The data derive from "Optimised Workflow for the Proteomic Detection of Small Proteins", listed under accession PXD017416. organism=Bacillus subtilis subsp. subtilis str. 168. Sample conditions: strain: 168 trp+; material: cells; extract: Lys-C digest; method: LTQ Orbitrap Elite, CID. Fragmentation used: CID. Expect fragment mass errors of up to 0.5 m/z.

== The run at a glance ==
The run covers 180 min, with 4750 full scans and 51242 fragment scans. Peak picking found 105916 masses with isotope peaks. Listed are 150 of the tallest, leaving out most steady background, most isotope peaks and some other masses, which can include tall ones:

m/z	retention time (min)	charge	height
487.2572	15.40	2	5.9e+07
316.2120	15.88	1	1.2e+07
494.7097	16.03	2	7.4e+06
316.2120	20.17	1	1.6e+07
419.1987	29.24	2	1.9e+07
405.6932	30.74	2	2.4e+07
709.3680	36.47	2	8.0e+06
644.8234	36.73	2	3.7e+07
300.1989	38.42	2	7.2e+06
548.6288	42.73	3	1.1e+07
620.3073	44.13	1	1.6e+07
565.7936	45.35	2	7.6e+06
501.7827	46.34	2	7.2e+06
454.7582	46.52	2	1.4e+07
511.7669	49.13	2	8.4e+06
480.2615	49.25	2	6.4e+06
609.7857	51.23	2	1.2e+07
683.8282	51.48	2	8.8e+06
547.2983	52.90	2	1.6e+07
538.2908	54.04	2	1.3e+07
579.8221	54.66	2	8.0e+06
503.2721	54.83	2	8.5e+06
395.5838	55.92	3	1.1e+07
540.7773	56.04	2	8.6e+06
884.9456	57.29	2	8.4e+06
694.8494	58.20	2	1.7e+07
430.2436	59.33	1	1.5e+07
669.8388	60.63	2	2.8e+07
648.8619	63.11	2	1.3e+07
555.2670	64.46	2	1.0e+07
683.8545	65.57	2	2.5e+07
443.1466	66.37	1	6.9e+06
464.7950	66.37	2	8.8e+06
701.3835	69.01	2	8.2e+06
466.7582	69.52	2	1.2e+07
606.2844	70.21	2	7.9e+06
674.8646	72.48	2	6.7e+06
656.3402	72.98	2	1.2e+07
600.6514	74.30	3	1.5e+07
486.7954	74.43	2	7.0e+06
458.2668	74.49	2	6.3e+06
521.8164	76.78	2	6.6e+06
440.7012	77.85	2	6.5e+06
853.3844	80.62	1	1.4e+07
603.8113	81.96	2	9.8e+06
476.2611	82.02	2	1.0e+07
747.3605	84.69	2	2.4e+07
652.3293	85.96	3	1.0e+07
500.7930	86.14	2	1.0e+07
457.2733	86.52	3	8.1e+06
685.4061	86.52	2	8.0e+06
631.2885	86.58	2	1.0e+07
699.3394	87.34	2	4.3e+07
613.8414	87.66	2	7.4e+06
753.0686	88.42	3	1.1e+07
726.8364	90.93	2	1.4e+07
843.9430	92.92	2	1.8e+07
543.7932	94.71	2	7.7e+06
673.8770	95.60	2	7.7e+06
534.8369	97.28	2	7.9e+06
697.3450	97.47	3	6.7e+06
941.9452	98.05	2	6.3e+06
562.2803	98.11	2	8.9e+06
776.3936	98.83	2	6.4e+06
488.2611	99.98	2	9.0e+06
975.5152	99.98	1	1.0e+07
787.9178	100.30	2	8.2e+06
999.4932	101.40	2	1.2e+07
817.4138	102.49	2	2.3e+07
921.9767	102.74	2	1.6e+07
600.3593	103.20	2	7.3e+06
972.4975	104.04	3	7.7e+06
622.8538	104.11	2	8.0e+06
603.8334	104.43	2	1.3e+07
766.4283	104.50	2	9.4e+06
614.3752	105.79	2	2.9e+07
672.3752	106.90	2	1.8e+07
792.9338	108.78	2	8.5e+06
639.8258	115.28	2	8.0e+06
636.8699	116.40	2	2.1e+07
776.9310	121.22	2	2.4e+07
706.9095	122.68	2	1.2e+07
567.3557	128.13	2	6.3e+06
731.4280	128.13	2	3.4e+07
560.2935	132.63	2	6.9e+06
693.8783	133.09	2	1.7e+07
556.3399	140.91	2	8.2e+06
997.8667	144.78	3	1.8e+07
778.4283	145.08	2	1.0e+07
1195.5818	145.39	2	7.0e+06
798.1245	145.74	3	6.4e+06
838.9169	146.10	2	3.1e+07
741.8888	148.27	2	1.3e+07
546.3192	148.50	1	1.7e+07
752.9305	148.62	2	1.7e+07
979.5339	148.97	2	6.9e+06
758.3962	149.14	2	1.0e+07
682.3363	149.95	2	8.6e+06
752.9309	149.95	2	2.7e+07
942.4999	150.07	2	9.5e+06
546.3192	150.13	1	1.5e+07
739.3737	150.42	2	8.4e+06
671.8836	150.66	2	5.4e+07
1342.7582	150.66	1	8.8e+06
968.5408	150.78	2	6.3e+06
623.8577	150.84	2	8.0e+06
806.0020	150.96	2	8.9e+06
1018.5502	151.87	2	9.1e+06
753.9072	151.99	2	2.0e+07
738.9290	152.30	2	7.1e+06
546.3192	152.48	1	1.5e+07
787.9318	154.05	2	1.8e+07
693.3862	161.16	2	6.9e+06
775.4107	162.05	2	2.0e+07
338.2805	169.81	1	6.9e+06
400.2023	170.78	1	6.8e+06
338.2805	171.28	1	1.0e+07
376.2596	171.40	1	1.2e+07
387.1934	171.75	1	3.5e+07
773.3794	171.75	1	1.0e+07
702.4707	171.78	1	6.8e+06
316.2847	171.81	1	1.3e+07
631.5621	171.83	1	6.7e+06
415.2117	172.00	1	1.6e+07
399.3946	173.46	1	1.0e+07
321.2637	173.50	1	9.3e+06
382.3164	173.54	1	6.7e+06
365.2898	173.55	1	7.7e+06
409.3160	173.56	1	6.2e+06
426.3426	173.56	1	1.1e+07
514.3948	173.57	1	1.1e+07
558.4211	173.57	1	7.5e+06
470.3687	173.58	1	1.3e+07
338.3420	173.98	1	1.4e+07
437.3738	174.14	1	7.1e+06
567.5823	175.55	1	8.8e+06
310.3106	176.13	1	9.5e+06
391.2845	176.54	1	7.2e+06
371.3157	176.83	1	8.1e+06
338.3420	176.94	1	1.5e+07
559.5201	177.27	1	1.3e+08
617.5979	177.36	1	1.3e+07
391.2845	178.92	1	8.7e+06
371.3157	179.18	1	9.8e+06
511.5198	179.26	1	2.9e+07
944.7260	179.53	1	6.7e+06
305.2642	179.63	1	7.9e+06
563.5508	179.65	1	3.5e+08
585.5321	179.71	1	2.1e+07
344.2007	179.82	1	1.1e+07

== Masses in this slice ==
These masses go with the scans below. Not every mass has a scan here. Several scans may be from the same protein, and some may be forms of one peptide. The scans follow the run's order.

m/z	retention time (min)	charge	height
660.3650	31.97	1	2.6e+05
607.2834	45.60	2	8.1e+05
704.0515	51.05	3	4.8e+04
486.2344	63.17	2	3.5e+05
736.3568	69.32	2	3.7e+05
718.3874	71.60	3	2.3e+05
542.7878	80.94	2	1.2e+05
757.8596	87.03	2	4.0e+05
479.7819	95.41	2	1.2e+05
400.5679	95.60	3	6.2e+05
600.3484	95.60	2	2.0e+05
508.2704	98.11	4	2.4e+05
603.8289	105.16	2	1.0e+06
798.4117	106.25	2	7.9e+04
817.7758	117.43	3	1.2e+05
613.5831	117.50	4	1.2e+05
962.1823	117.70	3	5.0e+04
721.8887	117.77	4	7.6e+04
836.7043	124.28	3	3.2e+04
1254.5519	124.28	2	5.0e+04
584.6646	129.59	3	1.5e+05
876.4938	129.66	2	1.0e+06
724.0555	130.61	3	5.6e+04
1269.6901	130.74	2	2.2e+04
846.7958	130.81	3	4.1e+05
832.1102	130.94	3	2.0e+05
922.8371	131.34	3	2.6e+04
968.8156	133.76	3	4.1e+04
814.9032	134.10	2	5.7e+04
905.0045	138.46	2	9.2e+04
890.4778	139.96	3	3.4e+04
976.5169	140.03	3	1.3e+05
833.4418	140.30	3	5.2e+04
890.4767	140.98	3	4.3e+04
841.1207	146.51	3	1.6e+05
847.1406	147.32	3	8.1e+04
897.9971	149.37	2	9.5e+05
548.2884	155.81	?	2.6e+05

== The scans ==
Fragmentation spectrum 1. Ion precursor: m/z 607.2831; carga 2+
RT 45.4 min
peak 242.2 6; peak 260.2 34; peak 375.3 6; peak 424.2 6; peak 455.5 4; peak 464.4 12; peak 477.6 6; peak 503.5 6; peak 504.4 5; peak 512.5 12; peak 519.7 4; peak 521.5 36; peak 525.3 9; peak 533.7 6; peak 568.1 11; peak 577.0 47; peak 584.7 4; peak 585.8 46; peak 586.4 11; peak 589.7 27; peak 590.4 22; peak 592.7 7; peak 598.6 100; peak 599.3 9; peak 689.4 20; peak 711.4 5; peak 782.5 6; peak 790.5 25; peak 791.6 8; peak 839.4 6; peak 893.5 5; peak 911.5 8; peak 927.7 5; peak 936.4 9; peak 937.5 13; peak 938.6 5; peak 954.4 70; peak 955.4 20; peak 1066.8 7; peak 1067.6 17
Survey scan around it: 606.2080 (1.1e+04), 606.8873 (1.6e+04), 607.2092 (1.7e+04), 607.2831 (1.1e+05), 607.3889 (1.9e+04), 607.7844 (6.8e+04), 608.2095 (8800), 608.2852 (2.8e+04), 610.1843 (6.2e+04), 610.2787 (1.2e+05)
Likeliest peptide: (carb)-ENHTWQDIK
Certainty: probable, 85%
Source protein: 8-amino-7-oxononanoate synthase 1 (kbl, O31777)
What each peak is:
  242.2 y2-H2O
  260.2 y2
  375.3 y3
  424.2 b3
  464.4 y7^2
  503.5 y4
  512.5 y8-H2O^2
  521.5 y8^2
  525.3 b4
  598.6 p-H2O^2
  689.4 y5
  711.4 b5
  790.5 y6
  791.6 y6+i
  839.4 b6
  936.4 b7-H2O
  937.5 b7-NH3
  938.6 b7-NH3+i
  954.4 b7
  955.4 b7+i
  1067.6 b8

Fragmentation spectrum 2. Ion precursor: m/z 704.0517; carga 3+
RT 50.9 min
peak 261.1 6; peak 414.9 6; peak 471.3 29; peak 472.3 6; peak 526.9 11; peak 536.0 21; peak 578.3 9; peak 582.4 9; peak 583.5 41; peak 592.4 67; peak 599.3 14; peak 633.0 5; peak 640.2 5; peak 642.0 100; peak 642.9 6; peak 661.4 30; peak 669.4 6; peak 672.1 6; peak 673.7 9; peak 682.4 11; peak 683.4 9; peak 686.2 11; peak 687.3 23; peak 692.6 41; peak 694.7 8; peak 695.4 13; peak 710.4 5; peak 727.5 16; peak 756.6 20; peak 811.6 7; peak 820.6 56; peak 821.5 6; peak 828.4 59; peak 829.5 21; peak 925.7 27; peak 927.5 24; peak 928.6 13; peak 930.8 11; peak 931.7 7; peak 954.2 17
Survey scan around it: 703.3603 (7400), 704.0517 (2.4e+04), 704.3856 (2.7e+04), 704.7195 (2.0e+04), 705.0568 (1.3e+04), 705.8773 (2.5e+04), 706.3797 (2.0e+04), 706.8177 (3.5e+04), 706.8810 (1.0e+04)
Likeliest peptide: LHARSTGPYSLVTQQPLGGK
Certainty: confident, 99%
Source protein: DNA-directed RNA polymerase subunit beta (rpoB, P37870)
What each peak is:
  261.1 y3
  414.9 y8^2
  471.3 y5
  472.3 y5+i
  526.9 b10-H2O^2
  536.0 b10^2
  582.4 y6-NH3
  583.5 b11-H2O^2
  592.4 b11^2
  599.3 y6
  633.0 b12-H2O^2
  642.0 b12^2
  692.6 b13^2
  694.7 y13^2
  695.4 a7
  710.4 y7-NH3
  727.5 y7
  756.6 b14^2
  820.6 b15^2
  828.4 y8
  829.5 y8+i
  925.7 b17^2
  927.5 y9
  928.6 y9+i
  930.8 y18^2
  954.2 b18^2

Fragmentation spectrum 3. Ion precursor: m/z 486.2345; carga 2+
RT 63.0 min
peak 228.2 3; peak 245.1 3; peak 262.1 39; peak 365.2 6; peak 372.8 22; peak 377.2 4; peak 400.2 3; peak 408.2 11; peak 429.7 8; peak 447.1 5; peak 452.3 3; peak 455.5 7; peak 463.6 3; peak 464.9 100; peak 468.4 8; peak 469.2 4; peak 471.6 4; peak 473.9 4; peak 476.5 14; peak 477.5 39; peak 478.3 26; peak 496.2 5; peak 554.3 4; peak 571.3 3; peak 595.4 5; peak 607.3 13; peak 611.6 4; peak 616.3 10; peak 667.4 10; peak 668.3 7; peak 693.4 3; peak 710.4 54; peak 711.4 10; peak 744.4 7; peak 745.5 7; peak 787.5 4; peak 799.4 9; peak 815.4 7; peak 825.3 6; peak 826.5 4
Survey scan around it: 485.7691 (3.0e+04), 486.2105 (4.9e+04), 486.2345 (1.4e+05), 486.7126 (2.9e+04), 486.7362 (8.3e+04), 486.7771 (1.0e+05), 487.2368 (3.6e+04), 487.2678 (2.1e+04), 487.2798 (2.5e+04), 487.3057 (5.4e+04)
Likeliest peptide: (carb)-LAHMVDDK
Certainty: probable, 85%
Source protein: DNA-directed RNA polymerase subunit beta (rpoB, P37870)
What each peak is:
  228.2 b2
  245.1 y2-NH3
  262.1 y2
  365.2 b3
  372.8 y6^2
  377.2 y3
  408.2 y7^2
  477.5 p-H2O^2
  496.2 b4
  595.4 b5
  607.3 y5
  710.4 b6
  711.4 b6+i
  744.4 y6
  815.4 y7
  825.3 b7

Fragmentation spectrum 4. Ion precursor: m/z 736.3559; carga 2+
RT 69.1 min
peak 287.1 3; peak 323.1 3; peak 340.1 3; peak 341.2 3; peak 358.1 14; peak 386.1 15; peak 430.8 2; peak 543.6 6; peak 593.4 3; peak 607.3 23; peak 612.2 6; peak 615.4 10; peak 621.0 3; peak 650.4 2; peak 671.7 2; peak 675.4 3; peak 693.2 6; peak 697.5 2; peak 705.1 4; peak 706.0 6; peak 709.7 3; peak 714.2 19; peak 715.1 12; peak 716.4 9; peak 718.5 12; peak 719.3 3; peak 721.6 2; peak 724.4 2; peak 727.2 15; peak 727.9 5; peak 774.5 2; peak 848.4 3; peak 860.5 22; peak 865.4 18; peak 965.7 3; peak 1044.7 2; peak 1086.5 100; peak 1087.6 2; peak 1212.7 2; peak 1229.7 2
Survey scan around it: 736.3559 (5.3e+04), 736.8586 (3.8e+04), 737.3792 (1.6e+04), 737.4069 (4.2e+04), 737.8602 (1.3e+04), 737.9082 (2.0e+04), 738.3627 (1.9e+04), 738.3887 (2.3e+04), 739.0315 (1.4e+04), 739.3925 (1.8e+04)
Likeliest peptide: GDNVPEPGVPESFK
Certainty: confident, 99%
Source protein: DNA-directed RNA polymerase subunit beta (rpoB, P37870)
What each peak is:
  287.1 b3
  358.1 a4
  386.1 b4
  430.8 y8^2
  593.4 y11^2
  607.3 y5
  612.2 b6
  727.2 p-H2O^2
  848.4 b9-NH3
  860.5 y8
  865.4 b9
  1086.5 y10
  1087.6 y10+i

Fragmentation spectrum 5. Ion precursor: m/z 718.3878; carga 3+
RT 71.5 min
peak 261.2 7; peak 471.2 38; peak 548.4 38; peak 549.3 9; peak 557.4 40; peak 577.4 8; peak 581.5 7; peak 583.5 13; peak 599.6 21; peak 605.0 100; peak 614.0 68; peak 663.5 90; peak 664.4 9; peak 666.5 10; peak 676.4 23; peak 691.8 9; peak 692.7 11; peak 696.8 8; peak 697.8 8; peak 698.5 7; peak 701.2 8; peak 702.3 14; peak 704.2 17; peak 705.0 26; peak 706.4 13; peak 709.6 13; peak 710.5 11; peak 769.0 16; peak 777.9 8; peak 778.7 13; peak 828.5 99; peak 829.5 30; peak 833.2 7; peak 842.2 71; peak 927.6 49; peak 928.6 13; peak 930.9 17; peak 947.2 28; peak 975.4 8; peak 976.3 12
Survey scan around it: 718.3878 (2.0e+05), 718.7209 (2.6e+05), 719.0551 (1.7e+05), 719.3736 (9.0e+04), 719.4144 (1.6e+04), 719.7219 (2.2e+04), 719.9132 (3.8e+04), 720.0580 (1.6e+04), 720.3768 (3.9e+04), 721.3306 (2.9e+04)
Likeliest peptide: (carb)-LHARSTGPYSLVTQQPLGGK
Certainty: unlikely, 35%
Source protein: DNA-directed RNA polymerase subunit beta (rpoB, P37870), if the peptide is right
What each peak is:
  261.2 y3
  471.2 y5
  548.4 b10-H2O^2
  557.4 b10^2
  581.5 y6-H2O
  599.6 y6
  605.0 b11-H2O^2
  614.0 b11^2
  663.5 b12^2
  666.5 y19^3
  705.0 b13-H2O^2
  709.6 b6 or y7-H2O
  769.0 b14-H2O^2
  777.9 b14^2
  828.5 y8
  829.5 y8+i
  833.2 b15-H2O^2
  842.2 b15^2
  927.6 y9
  928.6 y9+i
  930.9 y18^2
  947.2 b17^2
  975.4 b18^2

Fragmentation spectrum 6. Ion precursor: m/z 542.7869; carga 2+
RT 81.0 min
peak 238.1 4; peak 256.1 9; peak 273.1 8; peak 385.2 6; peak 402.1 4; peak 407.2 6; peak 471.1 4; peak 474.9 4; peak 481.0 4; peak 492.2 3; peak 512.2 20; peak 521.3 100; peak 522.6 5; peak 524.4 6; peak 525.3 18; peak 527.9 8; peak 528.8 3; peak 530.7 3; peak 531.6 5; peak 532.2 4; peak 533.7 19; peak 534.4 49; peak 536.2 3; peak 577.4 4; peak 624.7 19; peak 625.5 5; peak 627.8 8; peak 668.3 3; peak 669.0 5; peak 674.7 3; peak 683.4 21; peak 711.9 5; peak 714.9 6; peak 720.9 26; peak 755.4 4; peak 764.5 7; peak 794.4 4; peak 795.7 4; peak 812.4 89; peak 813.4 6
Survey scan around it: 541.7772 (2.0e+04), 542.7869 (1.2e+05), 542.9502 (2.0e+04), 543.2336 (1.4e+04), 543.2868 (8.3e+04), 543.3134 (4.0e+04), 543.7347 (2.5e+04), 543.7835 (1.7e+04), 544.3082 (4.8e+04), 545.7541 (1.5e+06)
Likeliest peptide: TK(carb)EFEFLK
Certainty: likely, 80%
Competing matches: (carb)-TKEFEFLK (unlikely, 10%)
Too few site-determining ions to place the modification firmly.
Source protein: 8-amino-7-oxononanoate synthase 1 (kbl, O31777)
What each peak is under the best match:
  256.1 b2-NH3
  273.1 b2
  385.2 b3-NH3
  402.1 b3
  407.2 y3
  521.3 a4
  532.2 b4-NH3
  533.7 p-H2O^2
  536.2 y4
  683.4 y5
  794.4 y6-H2O
  812.4 y6
  813.4 y6+i

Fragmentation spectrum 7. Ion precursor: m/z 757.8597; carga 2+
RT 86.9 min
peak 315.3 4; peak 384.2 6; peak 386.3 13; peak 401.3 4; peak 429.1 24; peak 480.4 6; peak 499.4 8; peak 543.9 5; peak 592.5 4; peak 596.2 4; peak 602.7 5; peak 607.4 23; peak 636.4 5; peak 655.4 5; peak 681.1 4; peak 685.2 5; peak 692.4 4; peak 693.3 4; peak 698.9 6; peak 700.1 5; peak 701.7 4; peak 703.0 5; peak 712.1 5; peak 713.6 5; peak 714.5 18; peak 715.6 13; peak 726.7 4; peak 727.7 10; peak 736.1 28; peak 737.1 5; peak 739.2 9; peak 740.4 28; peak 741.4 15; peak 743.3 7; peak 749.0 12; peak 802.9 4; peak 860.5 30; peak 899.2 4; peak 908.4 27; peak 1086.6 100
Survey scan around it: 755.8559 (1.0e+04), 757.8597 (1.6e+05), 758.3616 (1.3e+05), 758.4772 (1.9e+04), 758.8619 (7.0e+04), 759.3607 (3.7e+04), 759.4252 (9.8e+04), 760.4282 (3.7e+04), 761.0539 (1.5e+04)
Likeliest peptide: (carb)-GDNVPEPGVPESFK
Certainty: unlikely, 35%
Source protein: DNA-directed RNA polymerase subunit beta (rpoB, P37870), if the peptide is right
What each peak is:
  401.3 a4
  429.1 b4
  543.9 y10^2
  607.4 y5
  655.4 b6
  749.0 p-H2O^2
  860.5 y8
  908.4 b9
  1086.6 y10

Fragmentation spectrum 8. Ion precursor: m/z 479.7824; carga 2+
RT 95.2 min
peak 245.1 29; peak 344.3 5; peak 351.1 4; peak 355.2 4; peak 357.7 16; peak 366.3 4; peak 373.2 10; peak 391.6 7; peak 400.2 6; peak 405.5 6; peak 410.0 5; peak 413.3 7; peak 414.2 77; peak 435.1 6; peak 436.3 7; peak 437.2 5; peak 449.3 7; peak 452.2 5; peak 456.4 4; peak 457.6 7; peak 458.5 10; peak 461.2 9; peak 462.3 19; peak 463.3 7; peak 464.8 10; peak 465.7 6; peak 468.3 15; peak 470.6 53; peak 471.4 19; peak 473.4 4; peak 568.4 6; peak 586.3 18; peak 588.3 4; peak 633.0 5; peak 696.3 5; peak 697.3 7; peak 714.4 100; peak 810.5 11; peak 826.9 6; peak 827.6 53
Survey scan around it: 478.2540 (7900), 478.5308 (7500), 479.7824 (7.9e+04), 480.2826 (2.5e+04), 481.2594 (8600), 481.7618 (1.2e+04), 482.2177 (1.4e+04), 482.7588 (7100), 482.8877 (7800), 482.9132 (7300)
Likeliest peptide: (carb)-TAKELQLL
Certainty: probable, 85%
Competing matches: TAK(carb)ELQLL (unlikely, 5%)
Too few site-determining ions to place the modification firmly.
Source protein: 8-amino-7-oxononanoate synthase 1 (kbl, O31777)
What each peak is under the best match:
  245.1 y2
  344.3 b3
  355.2 y3-H2O
  357.7 b6^2
  373.2 y3
  414.2 b7^2
  468.3 y4-H2O
  470.6 p-H2O^2
  568.4 b5-H2O
  586.3 b5
  696.3 b6-H2O
  697.3 b6-NH3
  714.4 b6
  810.5 b7-NH3
  827.6 b7

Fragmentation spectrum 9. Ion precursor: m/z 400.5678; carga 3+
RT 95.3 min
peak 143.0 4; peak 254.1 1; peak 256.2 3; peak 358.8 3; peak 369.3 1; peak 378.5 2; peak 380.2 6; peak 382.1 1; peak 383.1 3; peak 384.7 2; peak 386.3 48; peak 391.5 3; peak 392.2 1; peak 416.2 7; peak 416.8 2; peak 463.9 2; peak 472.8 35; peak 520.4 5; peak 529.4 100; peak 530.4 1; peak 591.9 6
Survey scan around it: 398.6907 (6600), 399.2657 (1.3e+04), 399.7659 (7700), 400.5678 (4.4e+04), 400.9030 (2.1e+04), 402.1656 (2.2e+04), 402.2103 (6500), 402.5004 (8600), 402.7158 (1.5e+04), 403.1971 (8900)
Likeliest peptide: (carb)-VLIDYLRHK
Certainty: probable, 85%
Source protein: 8-amino-7-oxononanoate synthase 1 (kbl, O31777)
What each peak is:
  256.2 b2
  358.8 y5^2
  369.3 b3
  416.2 y6^2
  463.9 y7-H2O^2
  472.8 y7^2
  520.4 y8-H2O^2
  529.4 y8^2

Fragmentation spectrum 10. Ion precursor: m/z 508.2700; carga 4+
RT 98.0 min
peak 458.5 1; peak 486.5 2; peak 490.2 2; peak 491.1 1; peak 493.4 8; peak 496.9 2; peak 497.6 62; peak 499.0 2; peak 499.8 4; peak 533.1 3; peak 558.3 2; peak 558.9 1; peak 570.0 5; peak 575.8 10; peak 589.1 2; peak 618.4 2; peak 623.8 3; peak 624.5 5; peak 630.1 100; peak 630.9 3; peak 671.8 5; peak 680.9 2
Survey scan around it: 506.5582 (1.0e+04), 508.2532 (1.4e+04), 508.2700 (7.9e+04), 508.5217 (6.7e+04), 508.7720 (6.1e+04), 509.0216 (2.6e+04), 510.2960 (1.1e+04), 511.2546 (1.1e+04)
Likeliest peptide: (carb)-VYQHVNMSDLERVLRK
Certainty: likely, 70%
Source protein: 8-amino-7-oxononanoate synthase 1 (kbl, O31777), if the peptide is right
What each peak is:
  558.3 y9^2
  575.8 y14^3
  623.8 y10^2
  630.1 y15^3

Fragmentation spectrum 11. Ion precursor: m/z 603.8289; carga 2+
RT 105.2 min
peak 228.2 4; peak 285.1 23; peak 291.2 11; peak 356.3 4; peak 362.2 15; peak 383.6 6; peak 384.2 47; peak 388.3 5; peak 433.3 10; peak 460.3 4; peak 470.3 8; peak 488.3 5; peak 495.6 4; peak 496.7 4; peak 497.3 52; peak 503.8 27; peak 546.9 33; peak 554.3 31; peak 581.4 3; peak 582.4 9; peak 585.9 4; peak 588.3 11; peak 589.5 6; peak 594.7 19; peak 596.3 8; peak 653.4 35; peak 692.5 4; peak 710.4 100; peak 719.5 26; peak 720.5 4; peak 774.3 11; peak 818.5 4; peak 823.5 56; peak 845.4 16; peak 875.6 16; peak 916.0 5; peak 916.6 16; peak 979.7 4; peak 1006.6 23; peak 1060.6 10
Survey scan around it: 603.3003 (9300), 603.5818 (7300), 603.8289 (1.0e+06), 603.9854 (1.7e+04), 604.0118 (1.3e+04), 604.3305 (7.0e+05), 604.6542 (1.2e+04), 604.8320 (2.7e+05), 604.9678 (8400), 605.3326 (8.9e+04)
Likeliest peptide: (carb)-AIGVLGGYAAGSK
Certainty: probable, 90%
Source protein: 8-amino-7-oxononanoate synthase 1 (kbl, O31777)
What each peak is:
  228.2 b2
  285.1 b3
  291.2 y3
  362.2 y4
  384.2 b4
  433.3 y5
  497.3 b5
  546.9 y12^2
  554.3 b6
  594.7 p-H2O^2
  596.3 y6
  653.4 y7
  692.5 y8-H2O
  710.4 y8
  774.3 b8
  823.5 y9
  845.4 b9
  916.6 b10
  1060.6 b12

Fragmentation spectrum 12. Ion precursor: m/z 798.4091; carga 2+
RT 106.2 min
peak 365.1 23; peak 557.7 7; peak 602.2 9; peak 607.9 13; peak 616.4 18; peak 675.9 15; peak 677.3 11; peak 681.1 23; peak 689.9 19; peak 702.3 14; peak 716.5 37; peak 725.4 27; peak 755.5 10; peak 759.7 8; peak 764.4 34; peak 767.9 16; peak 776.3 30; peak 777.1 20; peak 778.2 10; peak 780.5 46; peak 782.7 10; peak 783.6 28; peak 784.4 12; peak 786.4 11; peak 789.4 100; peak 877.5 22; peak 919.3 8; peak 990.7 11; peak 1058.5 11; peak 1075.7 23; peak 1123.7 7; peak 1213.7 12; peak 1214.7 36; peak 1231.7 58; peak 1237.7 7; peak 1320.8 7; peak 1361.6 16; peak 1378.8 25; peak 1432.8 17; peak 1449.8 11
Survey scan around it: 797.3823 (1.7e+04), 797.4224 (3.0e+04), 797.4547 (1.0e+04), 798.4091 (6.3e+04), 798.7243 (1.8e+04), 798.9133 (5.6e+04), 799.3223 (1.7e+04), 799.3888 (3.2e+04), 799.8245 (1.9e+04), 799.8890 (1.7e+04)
Likeliest peptide: QFSDQLLSRGVFAQ
Certainty: confident, 99%
Source protein: 8-amino-7-oxononanoate synthase 1 (kbl, O31777)
What each peak is:
  365.1 y3
  616.4 b11^2
  677.3 y6
  689.9 b12^2
  702.3 b6-NH3
  716.5 b13-H2O^2
  725.4 b13^2 or y13-H2O^2
  764.4 y7
  789.4 p-H2O^2
  877.5 y8
  919.3 b8
  990.7 y9
  1058.5 b9-NH3
  1075.7 b9
  1213.7 b11-H2O
  1214.7 b11-NH3
  1231.7 b11
  1320.8 y12
  1361.6 b12-NH3
  1378.8 b12
  1432.8 b13-NH3
  1449.8 b13

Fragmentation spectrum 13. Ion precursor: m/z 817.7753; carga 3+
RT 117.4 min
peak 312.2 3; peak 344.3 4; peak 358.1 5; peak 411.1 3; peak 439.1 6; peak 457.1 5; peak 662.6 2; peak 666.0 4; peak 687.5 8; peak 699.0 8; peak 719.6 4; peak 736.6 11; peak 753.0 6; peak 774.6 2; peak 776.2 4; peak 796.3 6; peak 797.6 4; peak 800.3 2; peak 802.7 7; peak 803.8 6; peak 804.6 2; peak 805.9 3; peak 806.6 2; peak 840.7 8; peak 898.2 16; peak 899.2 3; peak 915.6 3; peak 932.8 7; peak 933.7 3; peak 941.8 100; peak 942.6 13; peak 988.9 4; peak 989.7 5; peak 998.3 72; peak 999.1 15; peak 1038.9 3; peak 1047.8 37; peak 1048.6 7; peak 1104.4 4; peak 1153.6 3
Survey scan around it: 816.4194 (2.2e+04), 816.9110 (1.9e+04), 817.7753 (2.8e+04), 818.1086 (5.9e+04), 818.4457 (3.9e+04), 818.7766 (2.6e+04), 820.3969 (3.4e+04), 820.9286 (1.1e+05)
Likeliest peptide: EDIVISDELNHASIIDGIRLTK
Certainty: confident, 99%
Source protein: 8-amino-7-oxononanoate synthase 1 (kbl, O31777)
What each peak is:
  358.1 b3
  439.1 b4-H2O
  457.1 b4
  662.6 y12^2
  687.5 y6
  699.0 y19^3
  719.6 y13^2
  736.6 y20^3
  776.2 y14^2
  840.7 y15^2
  898.2 y16^2
  915.6 y8
  941.8 y17^2
  998.3 y18^2
  1047.8 y19^2

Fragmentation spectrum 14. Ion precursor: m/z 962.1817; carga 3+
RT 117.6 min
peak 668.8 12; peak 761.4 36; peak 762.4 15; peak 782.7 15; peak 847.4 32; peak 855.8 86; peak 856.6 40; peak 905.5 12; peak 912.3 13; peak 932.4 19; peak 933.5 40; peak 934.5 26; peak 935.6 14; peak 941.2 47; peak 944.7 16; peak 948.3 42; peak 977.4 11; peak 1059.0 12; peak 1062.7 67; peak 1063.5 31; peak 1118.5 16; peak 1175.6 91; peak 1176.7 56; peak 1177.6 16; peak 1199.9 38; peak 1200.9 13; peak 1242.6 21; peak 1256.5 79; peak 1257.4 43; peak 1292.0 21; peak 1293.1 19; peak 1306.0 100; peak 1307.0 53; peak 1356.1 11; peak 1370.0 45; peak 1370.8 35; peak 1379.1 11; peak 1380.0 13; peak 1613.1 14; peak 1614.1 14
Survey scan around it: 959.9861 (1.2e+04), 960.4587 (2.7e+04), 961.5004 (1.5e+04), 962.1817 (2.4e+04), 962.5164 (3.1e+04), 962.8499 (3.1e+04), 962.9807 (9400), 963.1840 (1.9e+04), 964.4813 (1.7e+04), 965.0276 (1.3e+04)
Likeliest peptide: VFNREDGDELPPGVNQLVRVYIVQK
Certainty: confident, 99%
Source protein: DNA-directed RNA polymerase subunit beta (rpoB, P37870)
What each peak is:
  761.4 b6
  762.4 b6+i
  855.8 y15^2
  905.5 y7
  912.3 y16^2
  933.5 b8
  934.5 b8+i
  941.2 b17^2
  1062.7 y19^2
  1118.5 b20^2
  1175.6 b10
  1176.7 b10+i
  1199.9 b21^2
  1256.5 b22^2
  1306.0 b23^2
  1370.0 b24^2
  1613.1 y14
  1614.1 y14+i

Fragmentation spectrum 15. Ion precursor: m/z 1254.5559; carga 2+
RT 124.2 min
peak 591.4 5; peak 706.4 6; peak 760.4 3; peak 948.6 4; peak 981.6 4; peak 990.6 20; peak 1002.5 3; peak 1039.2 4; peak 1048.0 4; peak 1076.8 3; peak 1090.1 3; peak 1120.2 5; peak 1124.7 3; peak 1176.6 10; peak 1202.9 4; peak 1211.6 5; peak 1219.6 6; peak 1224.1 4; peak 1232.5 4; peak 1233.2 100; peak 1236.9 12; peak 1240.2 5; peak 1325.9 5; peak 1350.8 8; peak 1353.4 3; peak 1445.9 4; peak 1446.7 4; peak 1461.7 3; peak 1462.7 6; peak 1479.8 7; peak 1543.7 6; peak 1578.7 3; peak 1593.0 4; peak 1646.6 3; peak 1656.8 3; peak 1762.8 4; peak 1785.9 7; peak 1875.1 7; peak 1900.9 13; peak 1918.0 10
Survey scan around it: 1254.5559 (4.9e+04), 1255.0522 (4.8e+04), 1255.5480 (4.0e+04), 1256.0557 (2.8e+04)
Likeliest peptide: (carb)-ILSGDEEEIEMRDLEDEEDAK
Certainty: probable, 85%
Source protein: DNA-directed RNA polymerase subunit beta (rpoB, P37870)
What each peak is:
  591.4 y5
  706.4 y6
  948.6 y8
  981.6 y16-H2O^2
  990.6 y16^2
  1039.2 y17-H2O^2
  1048.0 y17^2
  1076.8 y18^2
  1120.2 y19^2
  1176.6 y20^2
  1219.6 y10
  1350.8 y11
  1445.9 b12
  1461.7 y12-H2O
  1462.7 y12-NH3
  1479.8 y12
  1543.7 b13-NH3
  1593.0 y13
  1785.9 b15-NH3
  1900.9 b16-NH3
  1918.0 b16

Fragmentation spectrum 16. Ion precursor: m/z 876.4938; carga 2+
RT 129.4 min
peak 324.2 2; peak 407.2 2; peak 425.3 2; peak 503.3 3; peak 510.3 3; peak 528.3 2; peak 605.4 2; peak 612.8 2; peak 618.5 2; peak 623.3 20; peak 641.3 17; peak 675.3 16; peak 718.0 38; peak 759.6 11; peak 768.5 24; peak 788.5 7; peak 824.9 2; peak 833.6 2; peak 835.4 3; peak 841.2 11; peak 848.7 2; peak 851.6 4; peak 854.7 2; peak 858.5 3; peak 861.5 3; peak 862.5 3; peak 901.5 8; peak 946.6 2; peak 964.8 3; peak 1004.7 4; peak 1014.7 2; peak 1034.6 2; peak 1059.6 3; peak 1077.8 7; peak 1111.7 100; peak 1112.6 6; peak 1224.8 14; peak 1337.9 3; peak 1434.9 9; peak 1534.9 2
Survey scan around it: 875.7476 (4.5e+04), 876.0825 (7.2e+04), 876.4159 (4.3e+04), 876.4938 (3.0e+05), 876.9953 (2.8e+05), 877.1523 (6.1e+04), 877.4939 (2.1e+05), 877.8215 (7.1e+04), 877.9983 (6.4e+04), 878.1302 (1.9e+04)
Likeliest peptide: SETPILPILIGDEGVAK
Certainty: confident, 99%
Source protein: 8-amino-7-oxononanoate synthase 1 (kbl, O31777)
What each peak is:
  503.3 y5
  510.3 b5-H2O
  528.3 b5
  618.5 y6
  623.3 b6-H2O
  641.3 b6
  675.3 y7
  718.0 y14^2
  759.6 y15-H2O^2
  768.5 y15^2
  788.5 y8
  833.6 b8-H2O
  851.6 b8
  901.5 y9
  946.6 b9-H2O
  964.8 b9
  1014.7 y10
  1059.6 b10-H2O
  1077.8 b10
  1111.7 y11
  1112.6 y11+i
  1224.8 y12
  1337.9 y13
  1434.9 y14
  1534.9 b15

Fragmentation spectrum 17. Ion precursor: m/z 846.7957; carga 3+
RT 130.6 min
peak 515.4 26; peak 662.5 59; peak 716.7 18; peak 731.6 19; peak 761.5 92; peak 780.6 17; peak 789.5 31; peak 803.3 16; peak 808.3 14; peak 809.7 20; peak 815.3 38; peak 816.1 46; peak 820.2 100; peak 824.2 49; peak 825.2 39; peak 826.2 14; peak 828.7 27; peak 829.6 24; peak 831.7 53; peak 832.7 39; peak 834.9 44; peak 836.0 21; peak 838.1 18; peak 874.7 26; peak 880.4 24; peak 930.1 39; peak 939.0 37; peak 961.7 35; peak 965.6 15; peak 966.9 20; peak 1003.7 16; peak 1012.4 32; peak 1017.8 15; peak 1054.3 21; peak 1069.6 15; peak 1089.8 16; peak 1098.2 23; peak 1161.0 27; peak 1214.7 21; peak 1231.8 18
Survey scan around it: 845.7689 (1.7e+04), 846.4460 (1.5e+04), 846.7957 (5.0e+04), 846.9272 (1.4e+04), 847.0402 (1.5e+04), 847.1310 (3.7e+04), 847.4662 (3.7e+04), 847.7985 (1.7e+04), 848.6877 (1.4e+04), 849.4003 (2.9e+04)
Likeliest peptide: QFSDQLLSRGVFAQSIVFPTVAK
Certainty: probable, 90%
Source protein: 8-amino-7-oxononanoate synthase 1 (kbl, O31777)
What each peak is:
  515.4 y5
  662.5 y6
  716.7 b13-H2O^2
  761.5 y7
  780.6 b14-H2O^2
  789.5 b14^2
  824.2 b15-H2O^2
  874.7 y8
  930.1 b17-H2O^2
  939.0 b17^2
  961.7 y9
  1003.7 b18-H2O^2
  1089.8 y10
  1161.0 y11 or b21^2
  1231.8 b11

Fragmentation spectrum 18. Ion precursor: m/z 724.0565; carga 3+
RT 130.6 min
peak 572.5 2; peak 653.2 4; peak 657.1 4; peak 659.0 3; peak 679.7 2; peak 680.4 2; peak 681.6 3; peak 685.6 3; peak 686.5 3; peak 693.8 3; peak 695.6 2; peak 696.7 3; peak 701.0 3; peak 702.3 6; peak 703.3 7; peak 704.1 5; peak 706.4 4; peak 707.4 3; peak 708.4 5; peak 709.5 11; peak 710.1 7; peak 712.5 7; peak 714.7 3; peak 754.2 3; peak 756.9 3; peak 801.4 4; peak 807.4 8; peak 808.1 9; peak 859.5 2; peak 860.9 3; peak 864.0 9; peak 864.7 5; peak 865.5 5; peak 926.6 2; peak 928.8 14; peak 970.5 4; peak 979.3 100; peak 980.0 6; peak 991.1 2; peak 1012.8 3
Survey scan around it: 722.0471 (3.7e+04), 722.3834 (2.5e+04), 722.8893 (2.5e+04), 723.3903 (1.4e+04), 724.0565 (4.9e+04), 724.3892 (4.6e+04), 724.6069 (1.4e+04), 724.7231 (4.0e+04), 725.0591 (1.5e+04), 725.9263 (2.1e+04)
Likeliest peptide: (cam)-GVTELTAEERLLHAIFGEK
Certainty: likely, 65%
Source protein: DNA-directed RNA polymerase subunit beta (rpoB, P37870), if the peptide is right
What each peak is:
  801.4 y7
  864.0 y15^2
  928.8 y16^2
  979.3 y17^2

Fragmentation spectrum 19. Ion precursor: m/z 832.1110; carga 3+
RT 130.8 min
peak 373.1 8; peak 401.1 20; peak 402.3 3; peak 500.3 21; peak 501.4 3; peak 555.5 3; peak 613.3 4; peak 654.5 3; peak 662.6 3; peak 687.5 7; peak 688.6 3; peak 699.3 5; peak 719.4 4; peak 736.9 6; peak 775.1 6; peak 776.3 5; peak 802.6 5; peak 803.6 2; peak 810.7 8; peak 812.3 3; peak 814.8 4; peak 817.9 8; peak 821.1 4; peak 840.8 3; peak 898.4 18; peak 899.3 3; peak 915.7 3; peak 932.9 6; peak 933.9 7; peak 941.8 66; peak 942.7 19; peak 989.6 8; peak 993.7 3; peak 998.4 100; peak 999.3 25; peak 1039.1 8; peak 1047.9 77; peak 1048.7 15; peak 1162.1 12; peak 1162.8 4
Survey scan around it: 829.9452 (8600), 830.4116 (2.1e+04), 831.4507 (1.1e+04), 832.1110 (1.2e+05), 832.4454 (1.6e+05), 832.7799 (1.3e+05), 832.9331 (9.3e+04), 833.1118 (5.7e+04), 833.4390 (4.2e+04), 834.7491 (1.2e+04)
Against scan 13, this peptide measures about 43.01 Da heavier. Recurring here: scan 13's y8, y12^2, y13^2, y15^2, y16^2, y17^2, y18^2 and y19^2. Moved by the same mass: scan 13's b3 to 401.1, b4 to 500.3.
Likeliest peptide: (carb)-EDIVISDELNHASIIDGIRLTK
Certainty: probable, 85%
Source protein: 8-amino-7-oxononanoate synthase 1 (kbl, O31777)
What each peak is:
  373.1 a3
  401.1 b3
  402.3 b3+i
  500.3 b4
  501.4 b4+i
  613.3 b5
  662.6 y12^2
  687.5 y6
  688.6 y6+i
  719.4 y13^2
  802.6 y7
  803.6 y7+i
  840.8 y15^2
  898.4 y16^2
  915.7 y8
  941.8 y17^2
  998.4 y18^2
  1047.9 y19^2
  1162.1 y21^2

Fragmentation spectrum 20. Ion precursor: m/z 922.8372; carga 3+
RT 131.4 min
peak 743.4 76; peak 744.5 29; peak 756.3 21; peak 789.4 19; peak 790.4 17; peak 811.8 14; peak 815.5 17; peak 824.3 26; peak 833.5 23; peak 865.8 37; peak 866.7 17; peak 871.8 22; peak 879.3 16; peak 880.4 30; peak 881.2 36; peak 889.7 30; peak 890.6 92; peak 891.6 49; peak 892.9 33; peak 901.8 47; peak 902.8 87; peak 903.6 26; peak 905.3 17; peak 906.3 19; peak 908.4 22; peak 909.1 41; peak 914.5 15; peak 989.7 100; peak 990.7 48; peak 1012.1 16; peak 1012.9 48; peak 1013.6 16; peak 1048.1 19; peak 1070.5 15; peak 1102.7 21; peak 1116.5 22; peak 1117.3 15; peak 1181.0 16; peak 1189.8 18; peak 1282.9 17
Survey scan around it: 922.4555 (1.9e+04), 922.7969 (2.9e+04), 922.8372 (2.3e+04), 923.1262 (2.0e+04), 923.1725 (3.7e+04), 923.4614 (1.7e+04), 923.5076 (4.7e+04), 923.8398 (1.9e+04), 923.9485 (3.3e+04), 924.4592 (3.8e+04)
Likeliest peptide: QFSDQLLSRGVFAQSIVFPTVAK(carb)GK
Certainty: unlikely, 35%
Source protein: 8-amino-7-oxononanoate synthase 1 (kbl, O31777), if the peptide is right
What each peak is:
  743.4 y7
  744.5 y7+i
  789.4 b14^2
  815.5 b7-NH3
  880.4 y24^3
  889.7 b16^2
  890.6 y8
  891.6 y8+i
  989.7 y9
  990.7 y9+i
  1012.9 b18^2
  1102.7 y10
  1189.8 y11

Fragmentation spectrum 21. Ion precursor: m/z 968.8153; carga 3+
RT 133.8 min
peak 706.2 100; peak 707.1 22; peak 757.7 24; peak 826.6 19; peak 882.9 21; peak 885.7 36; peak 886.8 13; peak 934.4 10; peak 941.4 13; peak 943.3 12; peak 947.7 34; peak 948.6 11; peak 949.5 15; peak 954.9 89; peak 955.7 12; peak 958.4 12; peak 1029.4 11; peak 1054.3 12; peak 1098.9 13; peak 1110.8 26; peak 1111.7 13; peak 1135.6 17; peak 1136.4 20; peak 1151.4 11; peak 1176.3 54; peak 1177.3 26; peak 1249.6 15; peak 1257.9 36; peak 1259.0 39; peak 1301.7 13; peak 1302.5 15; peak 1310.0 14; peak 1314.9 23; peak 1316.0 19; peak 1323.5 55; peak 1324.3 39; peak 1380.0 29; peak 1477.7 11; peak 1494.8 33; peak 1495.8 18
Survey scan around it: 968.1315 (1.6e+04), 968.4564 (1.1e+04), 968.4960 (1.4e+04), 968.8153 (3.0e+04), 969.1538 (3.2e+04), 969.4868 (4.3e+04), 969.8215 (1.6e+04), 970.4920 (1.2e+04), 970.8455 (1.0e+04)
Likeliest peptide: (carb)-TVLYDGRTGEPFDNRVSVGIMYMIK
Certainty: likely, 75%
Source protein: DNA-directed RNA polymerase subunit beta (rpoB, P37870), if the peptide is right
What each peak is:
  706.2 y12^2
  757.7 y20^3
  882.9 b15^2
  885.7 y15^2
  949.5 b8
  1029.4 y18^2
  1054.3 b19^2
  1110.8 b20^2
  1135.6 b10
  1176.3 b21^2
  1257.9 b22^2
  1323.5 b23^2
  1380.0 b24^2
  1477.7 b13-NH3
  1494.8 b13
  1495.8 b13+i

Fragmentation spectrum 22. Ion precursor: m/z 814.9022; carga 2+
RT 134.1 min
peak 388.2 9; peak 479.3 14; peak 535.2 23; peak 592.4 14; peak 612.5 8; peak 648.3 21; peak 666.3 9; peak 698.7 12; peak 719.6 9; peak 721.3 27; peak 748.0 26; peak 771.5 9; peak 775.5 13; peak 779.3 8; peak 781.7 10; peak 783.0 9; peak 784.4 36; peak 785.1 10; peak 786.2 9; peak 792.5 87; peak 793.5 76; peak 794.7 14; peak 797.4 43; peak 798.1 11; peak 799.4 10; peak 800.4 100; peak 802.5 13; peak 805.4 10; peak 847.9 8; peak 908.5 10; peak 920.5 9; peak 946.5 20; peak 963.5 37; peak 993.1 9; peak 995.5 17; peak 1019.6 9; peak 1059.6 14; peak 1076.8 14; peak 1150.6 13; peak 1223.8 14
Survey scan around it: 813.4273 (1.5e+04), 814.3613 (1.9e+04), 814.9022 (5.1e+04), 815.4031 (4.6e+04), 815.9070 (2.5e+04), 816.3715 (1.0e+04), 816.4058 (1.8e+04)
Likeliest peptide: EFEFLK(carb)AELNSMK
Certainty: probable, 90%
Source protein: 8-amino-7-oxononanoate synthase 1 (kbl, O31777)
What each peak is:
  388.2 b3-H2O
  479.3 y4
  535.2 b4-H2O
  592.4 y5
  612.5 y10^2
  648.3 b5-H2O
  666.3 b5
  721.3 y6
  775.5 y7-NH3
  792.5 y7
  908.5 b7
  946.5 y8-NH3
  963.5 y8
  1019.6 b8-H2O
  1059.6 y9-NH3
  1076.8 y9
  1150.6 b9
  1223.8 y10

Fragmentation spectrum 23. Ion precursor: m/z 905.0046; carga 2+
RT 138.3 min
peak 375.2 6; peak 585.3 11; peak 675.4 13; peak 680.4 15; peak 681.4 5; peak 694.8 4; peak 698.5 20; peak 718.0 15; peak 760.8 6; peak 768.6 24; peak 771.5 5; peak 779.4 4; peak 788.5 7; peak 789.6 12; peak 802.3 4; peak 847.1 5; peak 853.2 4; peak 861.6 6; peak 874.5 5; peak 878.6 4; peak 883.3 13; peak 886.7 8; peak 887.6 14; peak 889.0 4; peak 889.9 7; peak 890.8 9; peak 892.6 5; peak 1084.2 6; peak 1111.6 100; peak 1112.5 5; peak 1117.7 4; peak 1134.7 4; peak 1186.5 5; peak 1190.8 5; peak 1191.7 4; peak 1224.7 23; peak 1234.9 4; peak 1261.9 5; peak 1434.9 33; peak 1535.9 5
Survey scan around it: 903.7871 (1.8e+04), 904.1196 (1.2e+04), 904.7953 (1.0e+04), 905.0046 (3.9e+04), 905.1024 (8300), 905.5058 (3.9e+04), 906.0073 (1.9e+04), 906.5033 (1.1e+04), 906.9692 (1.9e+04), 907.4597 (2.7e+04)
Likeliest peptide: (cam)-SETPILPILIGDEGVAK
Certainty: unlikely, 30%
Competing matches: SE(cam)TPILPILIGDEGVAK (unlikely, 5%)
Too few site-determining ions to place the modification firmly.
Source protein: 8-amino-7-oxononanoate synthase 1 (kbl, O31777), if the peptide is right
What each peak is under the best match:
  375.2 b3
  585.3 b5
  675.4 y7
  680.4 b6-H2O
  698.5 b6
  718.0 y14^2
  768.6 y15^2
  771.5 y8-NH3
  788.5 y8
  1111.6 y11
  1112.5 y11+i
  1117.7 b10-NH3
  1134.7 b10
  1224.7 y12
  1434.9 y14
  1535.9 y15

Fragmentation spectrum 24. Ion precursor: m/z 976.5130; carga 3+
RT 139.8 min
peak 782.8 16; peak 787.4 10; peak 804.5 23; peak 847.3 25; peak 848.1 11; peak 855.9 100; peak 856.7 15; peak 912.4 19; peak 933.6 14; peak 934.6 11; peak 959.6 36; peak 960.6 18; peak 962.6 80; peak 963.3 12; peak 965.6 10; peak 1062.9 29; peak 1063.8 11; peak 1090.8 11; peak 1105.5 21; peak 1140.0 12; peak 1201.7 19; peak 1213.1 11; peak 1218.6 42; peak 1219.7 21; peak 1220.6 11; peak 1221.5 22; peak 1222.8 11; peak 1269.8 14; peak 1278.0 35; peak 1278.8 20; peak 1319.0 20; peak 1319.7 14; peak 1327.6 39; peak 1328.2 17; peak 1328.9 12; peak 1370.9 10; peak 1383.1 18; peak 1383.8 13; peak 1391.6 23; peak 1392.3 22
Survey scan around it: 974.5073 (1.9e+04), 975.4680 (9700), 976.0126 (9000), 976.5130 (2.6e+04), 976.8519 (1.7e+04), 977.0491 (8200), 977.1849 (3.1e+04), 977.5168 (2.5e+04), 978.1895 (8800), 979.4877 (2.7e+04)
Likeliest peptide: (carb)-VFNREDGDELPPGVNQLVRVYIVQK
Certainty: unlikely, 35%
Source protein: DNA-directed RNA polymerase subunit beta (rpoB, P37870), if the peptide is right
What each peak is:
  787.4 b6-NH3
  804.5 b6
  855.9 y15^2
  912.4 y16^2
  962.6 b17^2
  1062.9 y19^2
  1105.5 b9
  1140.0 b20^2
  1218.6 b10
  1219.7 b10+i
  1221.5 b21^2
  1278.0 b22^2
  1319.7 y23^2
  1327.6 b23^2
  1391.6 b24^2

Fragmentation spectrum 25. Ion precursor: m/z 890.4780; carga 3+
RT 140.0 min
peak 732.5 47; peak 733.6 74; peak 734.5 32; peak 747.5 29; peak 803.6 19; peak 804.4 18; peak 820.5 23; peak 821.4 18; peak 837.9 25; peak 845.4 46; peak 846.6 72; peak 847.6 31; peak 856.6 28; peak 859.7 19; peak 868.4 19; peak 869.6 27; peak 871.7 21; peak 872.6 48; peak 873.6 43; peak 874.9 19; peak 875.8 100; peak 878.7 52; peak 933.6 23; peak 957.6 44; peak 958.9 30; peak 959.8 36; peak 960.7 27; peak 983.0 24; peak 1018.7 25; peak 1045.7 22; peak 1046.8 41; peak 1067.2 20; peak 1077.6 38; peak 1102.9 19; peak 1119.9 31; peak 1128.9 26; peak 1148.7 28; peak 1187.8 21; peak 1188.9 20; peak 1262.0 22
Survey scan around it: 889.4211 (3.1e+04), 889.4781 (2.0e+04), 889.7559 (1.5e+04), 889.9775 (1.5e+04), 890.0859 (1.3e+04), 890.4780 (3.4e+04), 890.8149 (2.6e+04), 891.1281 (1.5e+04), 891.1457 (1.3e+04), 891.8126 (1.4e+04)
Likeliest peptide: (carb)-KTEAALVFQSGFTTNQGVLSSILSK
Certainty: unlikely, 35%
Source protein: 8-amino-7-oxononanoate synthase 1 (kbl, O31777), if the peptide is right
What each peak is:
  747.5 y7
  846.6 y8
  847.6 y8+i
  874.9 b16-H2O^2 or y17-H2O^2
  957.6 y18^2
  1018.7 b19^2
  1262.0 b24^2

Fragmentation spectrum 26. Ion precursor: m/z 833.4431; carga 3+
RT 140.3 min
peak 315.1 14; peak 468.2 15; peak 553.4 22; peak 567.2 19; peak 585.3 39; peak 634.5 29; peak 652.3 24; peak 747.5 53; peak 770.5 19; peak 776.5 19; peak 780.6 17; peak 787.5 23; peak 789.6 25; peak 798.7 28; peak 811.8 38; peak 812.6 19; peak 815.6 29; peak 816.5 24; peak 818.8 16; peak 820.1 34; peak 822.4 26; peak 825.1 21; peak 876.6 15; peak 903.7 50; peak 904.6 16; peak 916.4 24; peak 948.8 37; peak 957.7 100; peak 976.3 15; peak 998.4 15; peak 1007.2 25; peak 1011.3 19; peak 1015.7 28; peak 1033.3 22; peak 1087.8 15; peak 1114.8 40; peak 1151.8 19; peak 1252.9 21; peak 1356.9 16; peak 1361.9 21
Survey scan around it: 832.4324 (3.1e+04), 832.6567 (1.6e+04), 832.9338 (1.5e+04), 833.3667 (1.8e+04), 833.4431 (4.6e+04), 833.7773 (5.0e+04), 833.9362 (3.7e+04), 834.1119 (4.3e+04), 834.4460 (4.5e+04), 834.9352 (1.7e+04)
Likeliest peptide: TEAALVFQSGFTTNQGVLSSILSK
Certainty: probable, 90%
Source protein: 8-amino-7-oxononanoate synthase 1 (kbl, O31777)
What each peak is:
  468.2 b5-H2O
  585.3 b6
  634.5 y6
  747.5 y7
  776.5 y15^2
  789.6 b15-H2O^2
  798.7 b15^2
  820.1 y16^2
  876.6 b17^2
  903.7 y9
  904.6 y9+i
  948.8 y18-H2O^2
  957.7 y18^2
  998.4 y19-H2O^2
  1007.2 y19^2
  1011.3 b20-H2O^2
  1151.8 b11
  1252.9 b12

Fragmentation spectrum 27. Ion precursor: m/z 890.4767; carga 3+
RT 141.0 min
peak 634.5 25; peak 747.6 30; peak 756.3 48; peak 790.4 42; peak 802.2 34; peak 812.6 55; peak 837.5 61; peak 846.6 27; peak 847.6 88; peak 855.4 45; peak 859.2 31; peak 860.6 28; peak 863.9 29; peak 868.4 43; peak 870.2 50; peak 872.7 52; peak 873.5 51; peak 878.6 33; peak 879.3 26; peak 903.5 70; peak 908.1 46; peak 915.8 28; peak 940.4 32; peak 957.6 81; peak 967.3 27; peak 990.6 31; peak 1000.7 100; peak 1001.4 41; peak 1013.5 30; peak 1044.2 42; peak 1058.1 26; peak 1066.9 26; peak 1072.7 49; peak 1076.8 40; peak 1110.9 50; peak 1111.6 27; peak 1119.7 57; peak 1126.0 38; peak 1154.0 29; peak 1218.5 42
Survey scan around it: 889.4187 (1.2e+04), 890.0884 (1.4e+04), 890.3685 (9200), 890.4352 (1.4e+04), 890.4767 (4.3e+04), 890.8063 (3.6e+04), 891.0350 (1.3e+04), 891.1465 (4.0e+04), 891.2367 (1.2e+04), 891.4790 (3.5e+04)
Likeliest peptide: (carb)-KTEAALVFQSGFTTNQGVLSSILSK
Certainty: unlikely, 35%
Source protein: 8-amino-7-oxononanoate synthase 1 (kbl, O31777), if the peptide is right
What each peak is:
  634.5 y6
  747.6 y7
  756.3 b7
  846.6 y8
  903.5 y9 or b8
  957.6 y18^2
  1013.5 b9-H2O or y10-H2O

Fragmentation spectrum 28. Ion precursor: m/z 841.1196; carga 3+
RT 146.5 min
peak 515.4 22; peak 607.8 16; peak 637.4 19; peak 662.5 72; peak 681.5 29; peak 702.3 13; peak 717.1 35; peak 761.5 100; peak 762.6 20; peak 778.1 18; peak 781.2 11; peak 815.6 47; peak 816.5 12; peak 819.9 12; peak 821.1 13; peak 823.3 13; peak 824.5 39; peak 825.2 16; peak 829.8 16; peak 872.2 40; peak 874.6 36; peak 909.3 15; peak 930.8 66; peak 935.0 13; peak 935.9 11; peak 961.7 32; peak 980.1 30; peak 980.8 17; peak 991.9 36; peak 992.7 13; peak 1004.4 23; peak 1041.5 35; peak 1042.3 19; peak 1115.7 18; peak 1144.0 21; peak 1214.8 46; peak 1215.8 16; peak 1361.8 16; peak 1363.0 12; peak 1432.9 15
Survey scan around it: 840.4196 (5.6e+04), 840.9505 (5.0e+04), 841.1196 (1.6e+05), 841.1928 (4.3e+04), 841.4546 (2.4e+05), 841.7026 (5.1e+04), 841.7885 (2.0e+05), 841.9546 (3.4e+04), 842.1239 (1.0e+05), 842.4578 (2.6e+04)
Against scan 17, this peptide measures about 17.03 Da lighter. Recurring here: that scan's y5, y6, y7, y8 and y9. Moved by the same mass, divided by the ion's charge: that scan's b11 to 1214.8, b14^2 to 781.2, b17^2 to 930.8.
Likeliest peptide: (pyro)-QFSDQLLSRGVFAQSIVFPTVAK
Certainty: confident, 99%
Source protein: 8-amino-7-oxononanoate synthase 1 (kbl, O31777)
What each peak is:
  515.4 y5
  607.8 y17^3 or b11^2
  662.5 y6
  681.5 b12^2
  702.3 b6
  717.1 b13^2
  761.5 y7
  762.6 y7+i
  781.2 b14^2
  815.6 b7
  816.5 b7+i
  824.5 b15^2
  872.2 b16-H2O^2
  874.6 y8
  930.8 b17^2
  961.7 y9
  1004.4 b18^2
  1115.7 b10
  1214.8 b11
  1215.8 b11+i
  1361.8 b12
  1363.0 b12+i
  1432.9 b13

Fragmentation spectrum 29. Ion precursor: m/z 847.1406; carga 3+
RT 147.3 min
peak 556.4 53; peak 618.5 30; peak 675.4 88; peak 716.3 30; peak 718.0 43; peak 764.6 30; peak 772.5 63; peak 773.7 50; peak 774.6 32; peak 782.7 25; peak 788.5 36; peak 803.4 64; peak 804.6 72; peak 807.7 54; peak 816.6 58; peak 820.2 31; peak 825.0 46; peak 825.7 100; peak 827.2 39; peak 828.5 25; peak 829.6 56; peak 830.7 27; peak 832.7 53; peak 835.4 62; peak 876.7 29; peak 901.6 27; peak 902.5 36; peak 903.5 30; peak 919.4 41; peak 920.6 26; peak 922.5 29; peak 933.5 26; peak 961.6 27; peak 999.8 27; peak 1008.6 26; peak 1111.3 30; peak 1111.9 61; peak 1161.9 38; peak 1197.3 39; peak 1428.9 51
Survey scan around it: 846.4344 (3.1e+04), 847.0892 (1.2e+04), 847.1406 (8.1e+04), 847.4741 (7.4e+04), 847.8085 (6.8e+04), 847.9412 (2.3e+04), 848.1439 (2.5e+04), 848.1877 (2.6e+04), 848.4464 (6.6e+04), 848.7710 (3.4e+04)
Likeliest peptide: MGLTLTK(carb)SETPILPILIGDEGVAK
Certainty: unlikely, 20%
Competing matches: (carb)-MGLTLTKSETPILPILIGDEGVAK (unlikely, 15%)
Too few site-determining ions to place the modification firmly.
Source protein: 8-amino-7-oxononanoate synthase 1 (kbl, O31777), if the peptide is right
What each peak is under the best match:
  556.4 y11^2
  618.5 y6
  675.4 y7
  718.0 y14^2
  788.5 y8 or b7
  820.2 b15^2
  876.7 y17^2 or b16^2
  901.6 y9
  933.5 b17^2
  961.6 b18^2
  1111.9 y11 or b21^2
  1161.9 b22^2
  1197.3 b23^2
  1428.9 b13

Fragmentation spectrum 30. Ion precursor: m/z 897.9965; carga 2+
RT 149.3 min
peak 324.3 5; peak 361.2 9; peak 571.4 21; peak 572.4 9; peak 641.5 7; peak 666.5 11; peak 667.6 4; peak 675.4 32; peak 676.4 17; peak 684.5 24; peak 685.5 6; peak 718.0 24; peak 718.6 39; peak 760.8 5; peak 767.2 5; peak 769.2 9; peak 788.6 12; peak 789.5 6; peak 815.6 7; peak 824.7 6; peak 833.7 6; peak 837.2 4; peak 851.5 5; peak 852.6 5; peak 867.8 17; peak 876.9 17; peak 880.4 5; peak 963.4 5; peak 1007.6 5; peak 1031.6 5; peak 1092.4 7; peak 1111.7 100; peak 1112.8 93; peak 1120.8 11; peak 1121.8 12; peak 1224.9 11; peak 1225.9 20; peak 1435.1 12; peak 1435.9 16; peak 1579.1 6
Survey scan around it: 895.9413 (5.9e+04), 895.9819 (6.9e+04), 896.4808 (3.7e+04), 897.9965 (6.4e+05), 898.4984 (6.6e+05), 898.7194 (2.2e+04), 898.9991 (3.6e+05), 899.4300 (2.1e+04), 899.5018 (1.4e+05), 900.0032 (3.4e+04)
Likeliest peptide: none found

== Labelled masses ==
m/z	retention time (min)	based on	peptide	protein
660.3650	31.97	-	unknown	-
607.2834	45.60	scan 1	(carb)-ENHTWQDIK	kbl
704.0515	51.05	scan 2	LHARSTGPYSLVTQQPLGGK	rpoB
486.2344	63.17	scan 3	(carb)-LAHMVDDK	rpoB
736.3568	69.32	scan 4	GDNVPEPGVPESFK	rpoB
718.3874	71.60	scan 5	(carb)-LHARSTGPYSLVTQQPLGGK (only a guess)	rpoB, if the peptide is right
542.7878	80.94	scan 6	TK(carb)EFEFLK (site uncertain)	kbl
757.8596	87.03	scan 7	(carb)-GDNVPEPGVPESFK (only a guess)	rpoB, if the peptide is right
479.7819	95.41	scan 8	(carb)-TAKELQLL (site uncertain)	kbl
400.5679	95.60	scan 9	(carb)-VLIDYLRHK	kbl
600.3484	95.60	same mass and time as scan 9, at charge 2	(carb)-VLIDYLRHK	kbl
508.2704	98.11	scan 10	(carb)-VYQHVNMSDLERVLRK (uncertain)	kbl, if the peptide is right
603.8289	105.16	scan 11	(carb)-AIGVLGGYAAGSK	kbl
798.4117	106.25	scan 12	QFSDQLLSRGVFAQ	kbl
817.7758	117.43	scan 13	EDIVISDELNHASIIDGIRLTK	kbl
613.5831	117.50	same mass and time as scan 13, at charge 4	EDIVISDELNHASIIDGIRLTK	kbl
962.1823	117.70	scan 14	VFNREDGDELPPGVNQLVRVYIVQK	rpoB
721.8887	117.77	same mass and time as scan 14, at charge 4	VFNREDGDELPPGVNQLVRVYIVQK	rpoB
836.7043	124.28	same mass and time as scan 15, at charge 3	(carb)-ILSGDEEEIEMRDLEDEEDAK	rpoB
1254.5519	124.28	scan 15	(carb)-ILSGDEEEIEMRDLEDEEDAK	rpoB
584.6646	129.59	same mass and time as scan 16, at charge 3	SETPILPILIGDEGVAK	kbl
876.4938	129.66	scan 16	SETPILPILIGDEGVAK	kbl
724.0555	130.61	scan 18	(cam)-GVTELTAEERLLHAIFGEK (uncertain)	rpoB, if the peptide is right
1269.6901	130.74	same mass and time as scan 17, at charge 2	QFSDQLLSRGVFAQSIVFPTVAK	kbl
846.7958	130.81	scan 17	QFSDQLLSRGVFAQSIVFPTVAK	kbl
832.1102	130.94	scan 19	(carb)-EDIVISDELNHASIIDGIRLTK	kbl
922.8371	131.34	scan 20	QFSDQLLSRGVFAQSIVFPTVAK(carb)GK (only a guess)	kbl, if the peptide is right
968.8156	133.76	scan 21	(carb)-TVLYDGRTGEPFDNRVSVGIMYMIK (uncertain)	rpoB, if the peptide is right
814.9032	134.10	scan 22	EFEFLK(carb)AELNSMK	kbl
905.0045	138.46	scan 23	(cam)-SETPILPILIGDEGVAK (only a guess)	kbl, if the peptide is right
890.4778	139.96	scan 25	(carb)-KTEAALVFQSGFTTNQGVLSSILSK (only a guess)	kbl, if the peptide is right
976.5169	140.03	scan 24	(carb)-VFNREDGDELPPGVNQLVRVYIVQK (only a guess)	rpoB, if the peptide is right
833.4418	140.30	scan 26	TEAALVFQSGFTTNQGVLSSILSK	kbl
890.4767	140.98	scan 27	(carb)-KTEAALVFQSGFTTNQGVLSSILSK (only a guess)	kbl, if the peptide is right
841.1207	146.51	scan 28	(pyro)-QFSDQLLSRGVFAQSIVFPTVAK	kbl
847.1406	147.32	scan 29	MGLTLTK(carb)SETPILPILIGDEGVAK (only a guess)	kbl, if the peptide is right
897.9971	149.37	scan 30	unknown	-
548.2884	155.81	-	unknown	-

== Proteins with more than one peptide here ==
- Scans 1, 6, 8, 9, 11, 12, 13, 16, 17, 19, 22, 26 and 28: 11 peptides of 8-amino-7-oxononanoate synthase 1 (kbl, O31777). These scans cover residues 2-25, 100-145, 241-262, 318-357 and 385-392 of its 392 residues. Scans 10, 20, 23, 25, 27 and 29 may belong here too.
- Scans 2, 3, 4, 14 and 15: 5 peptides of DNA-directed RNA polymerase subunit beta (rpoB, P37870). These scans cover residues 892-916, 1040-1067, 1116-1129 and 1144-1164 of its 1193 residues. Scans 5, 7, 18, 21 and 24 may belong here too.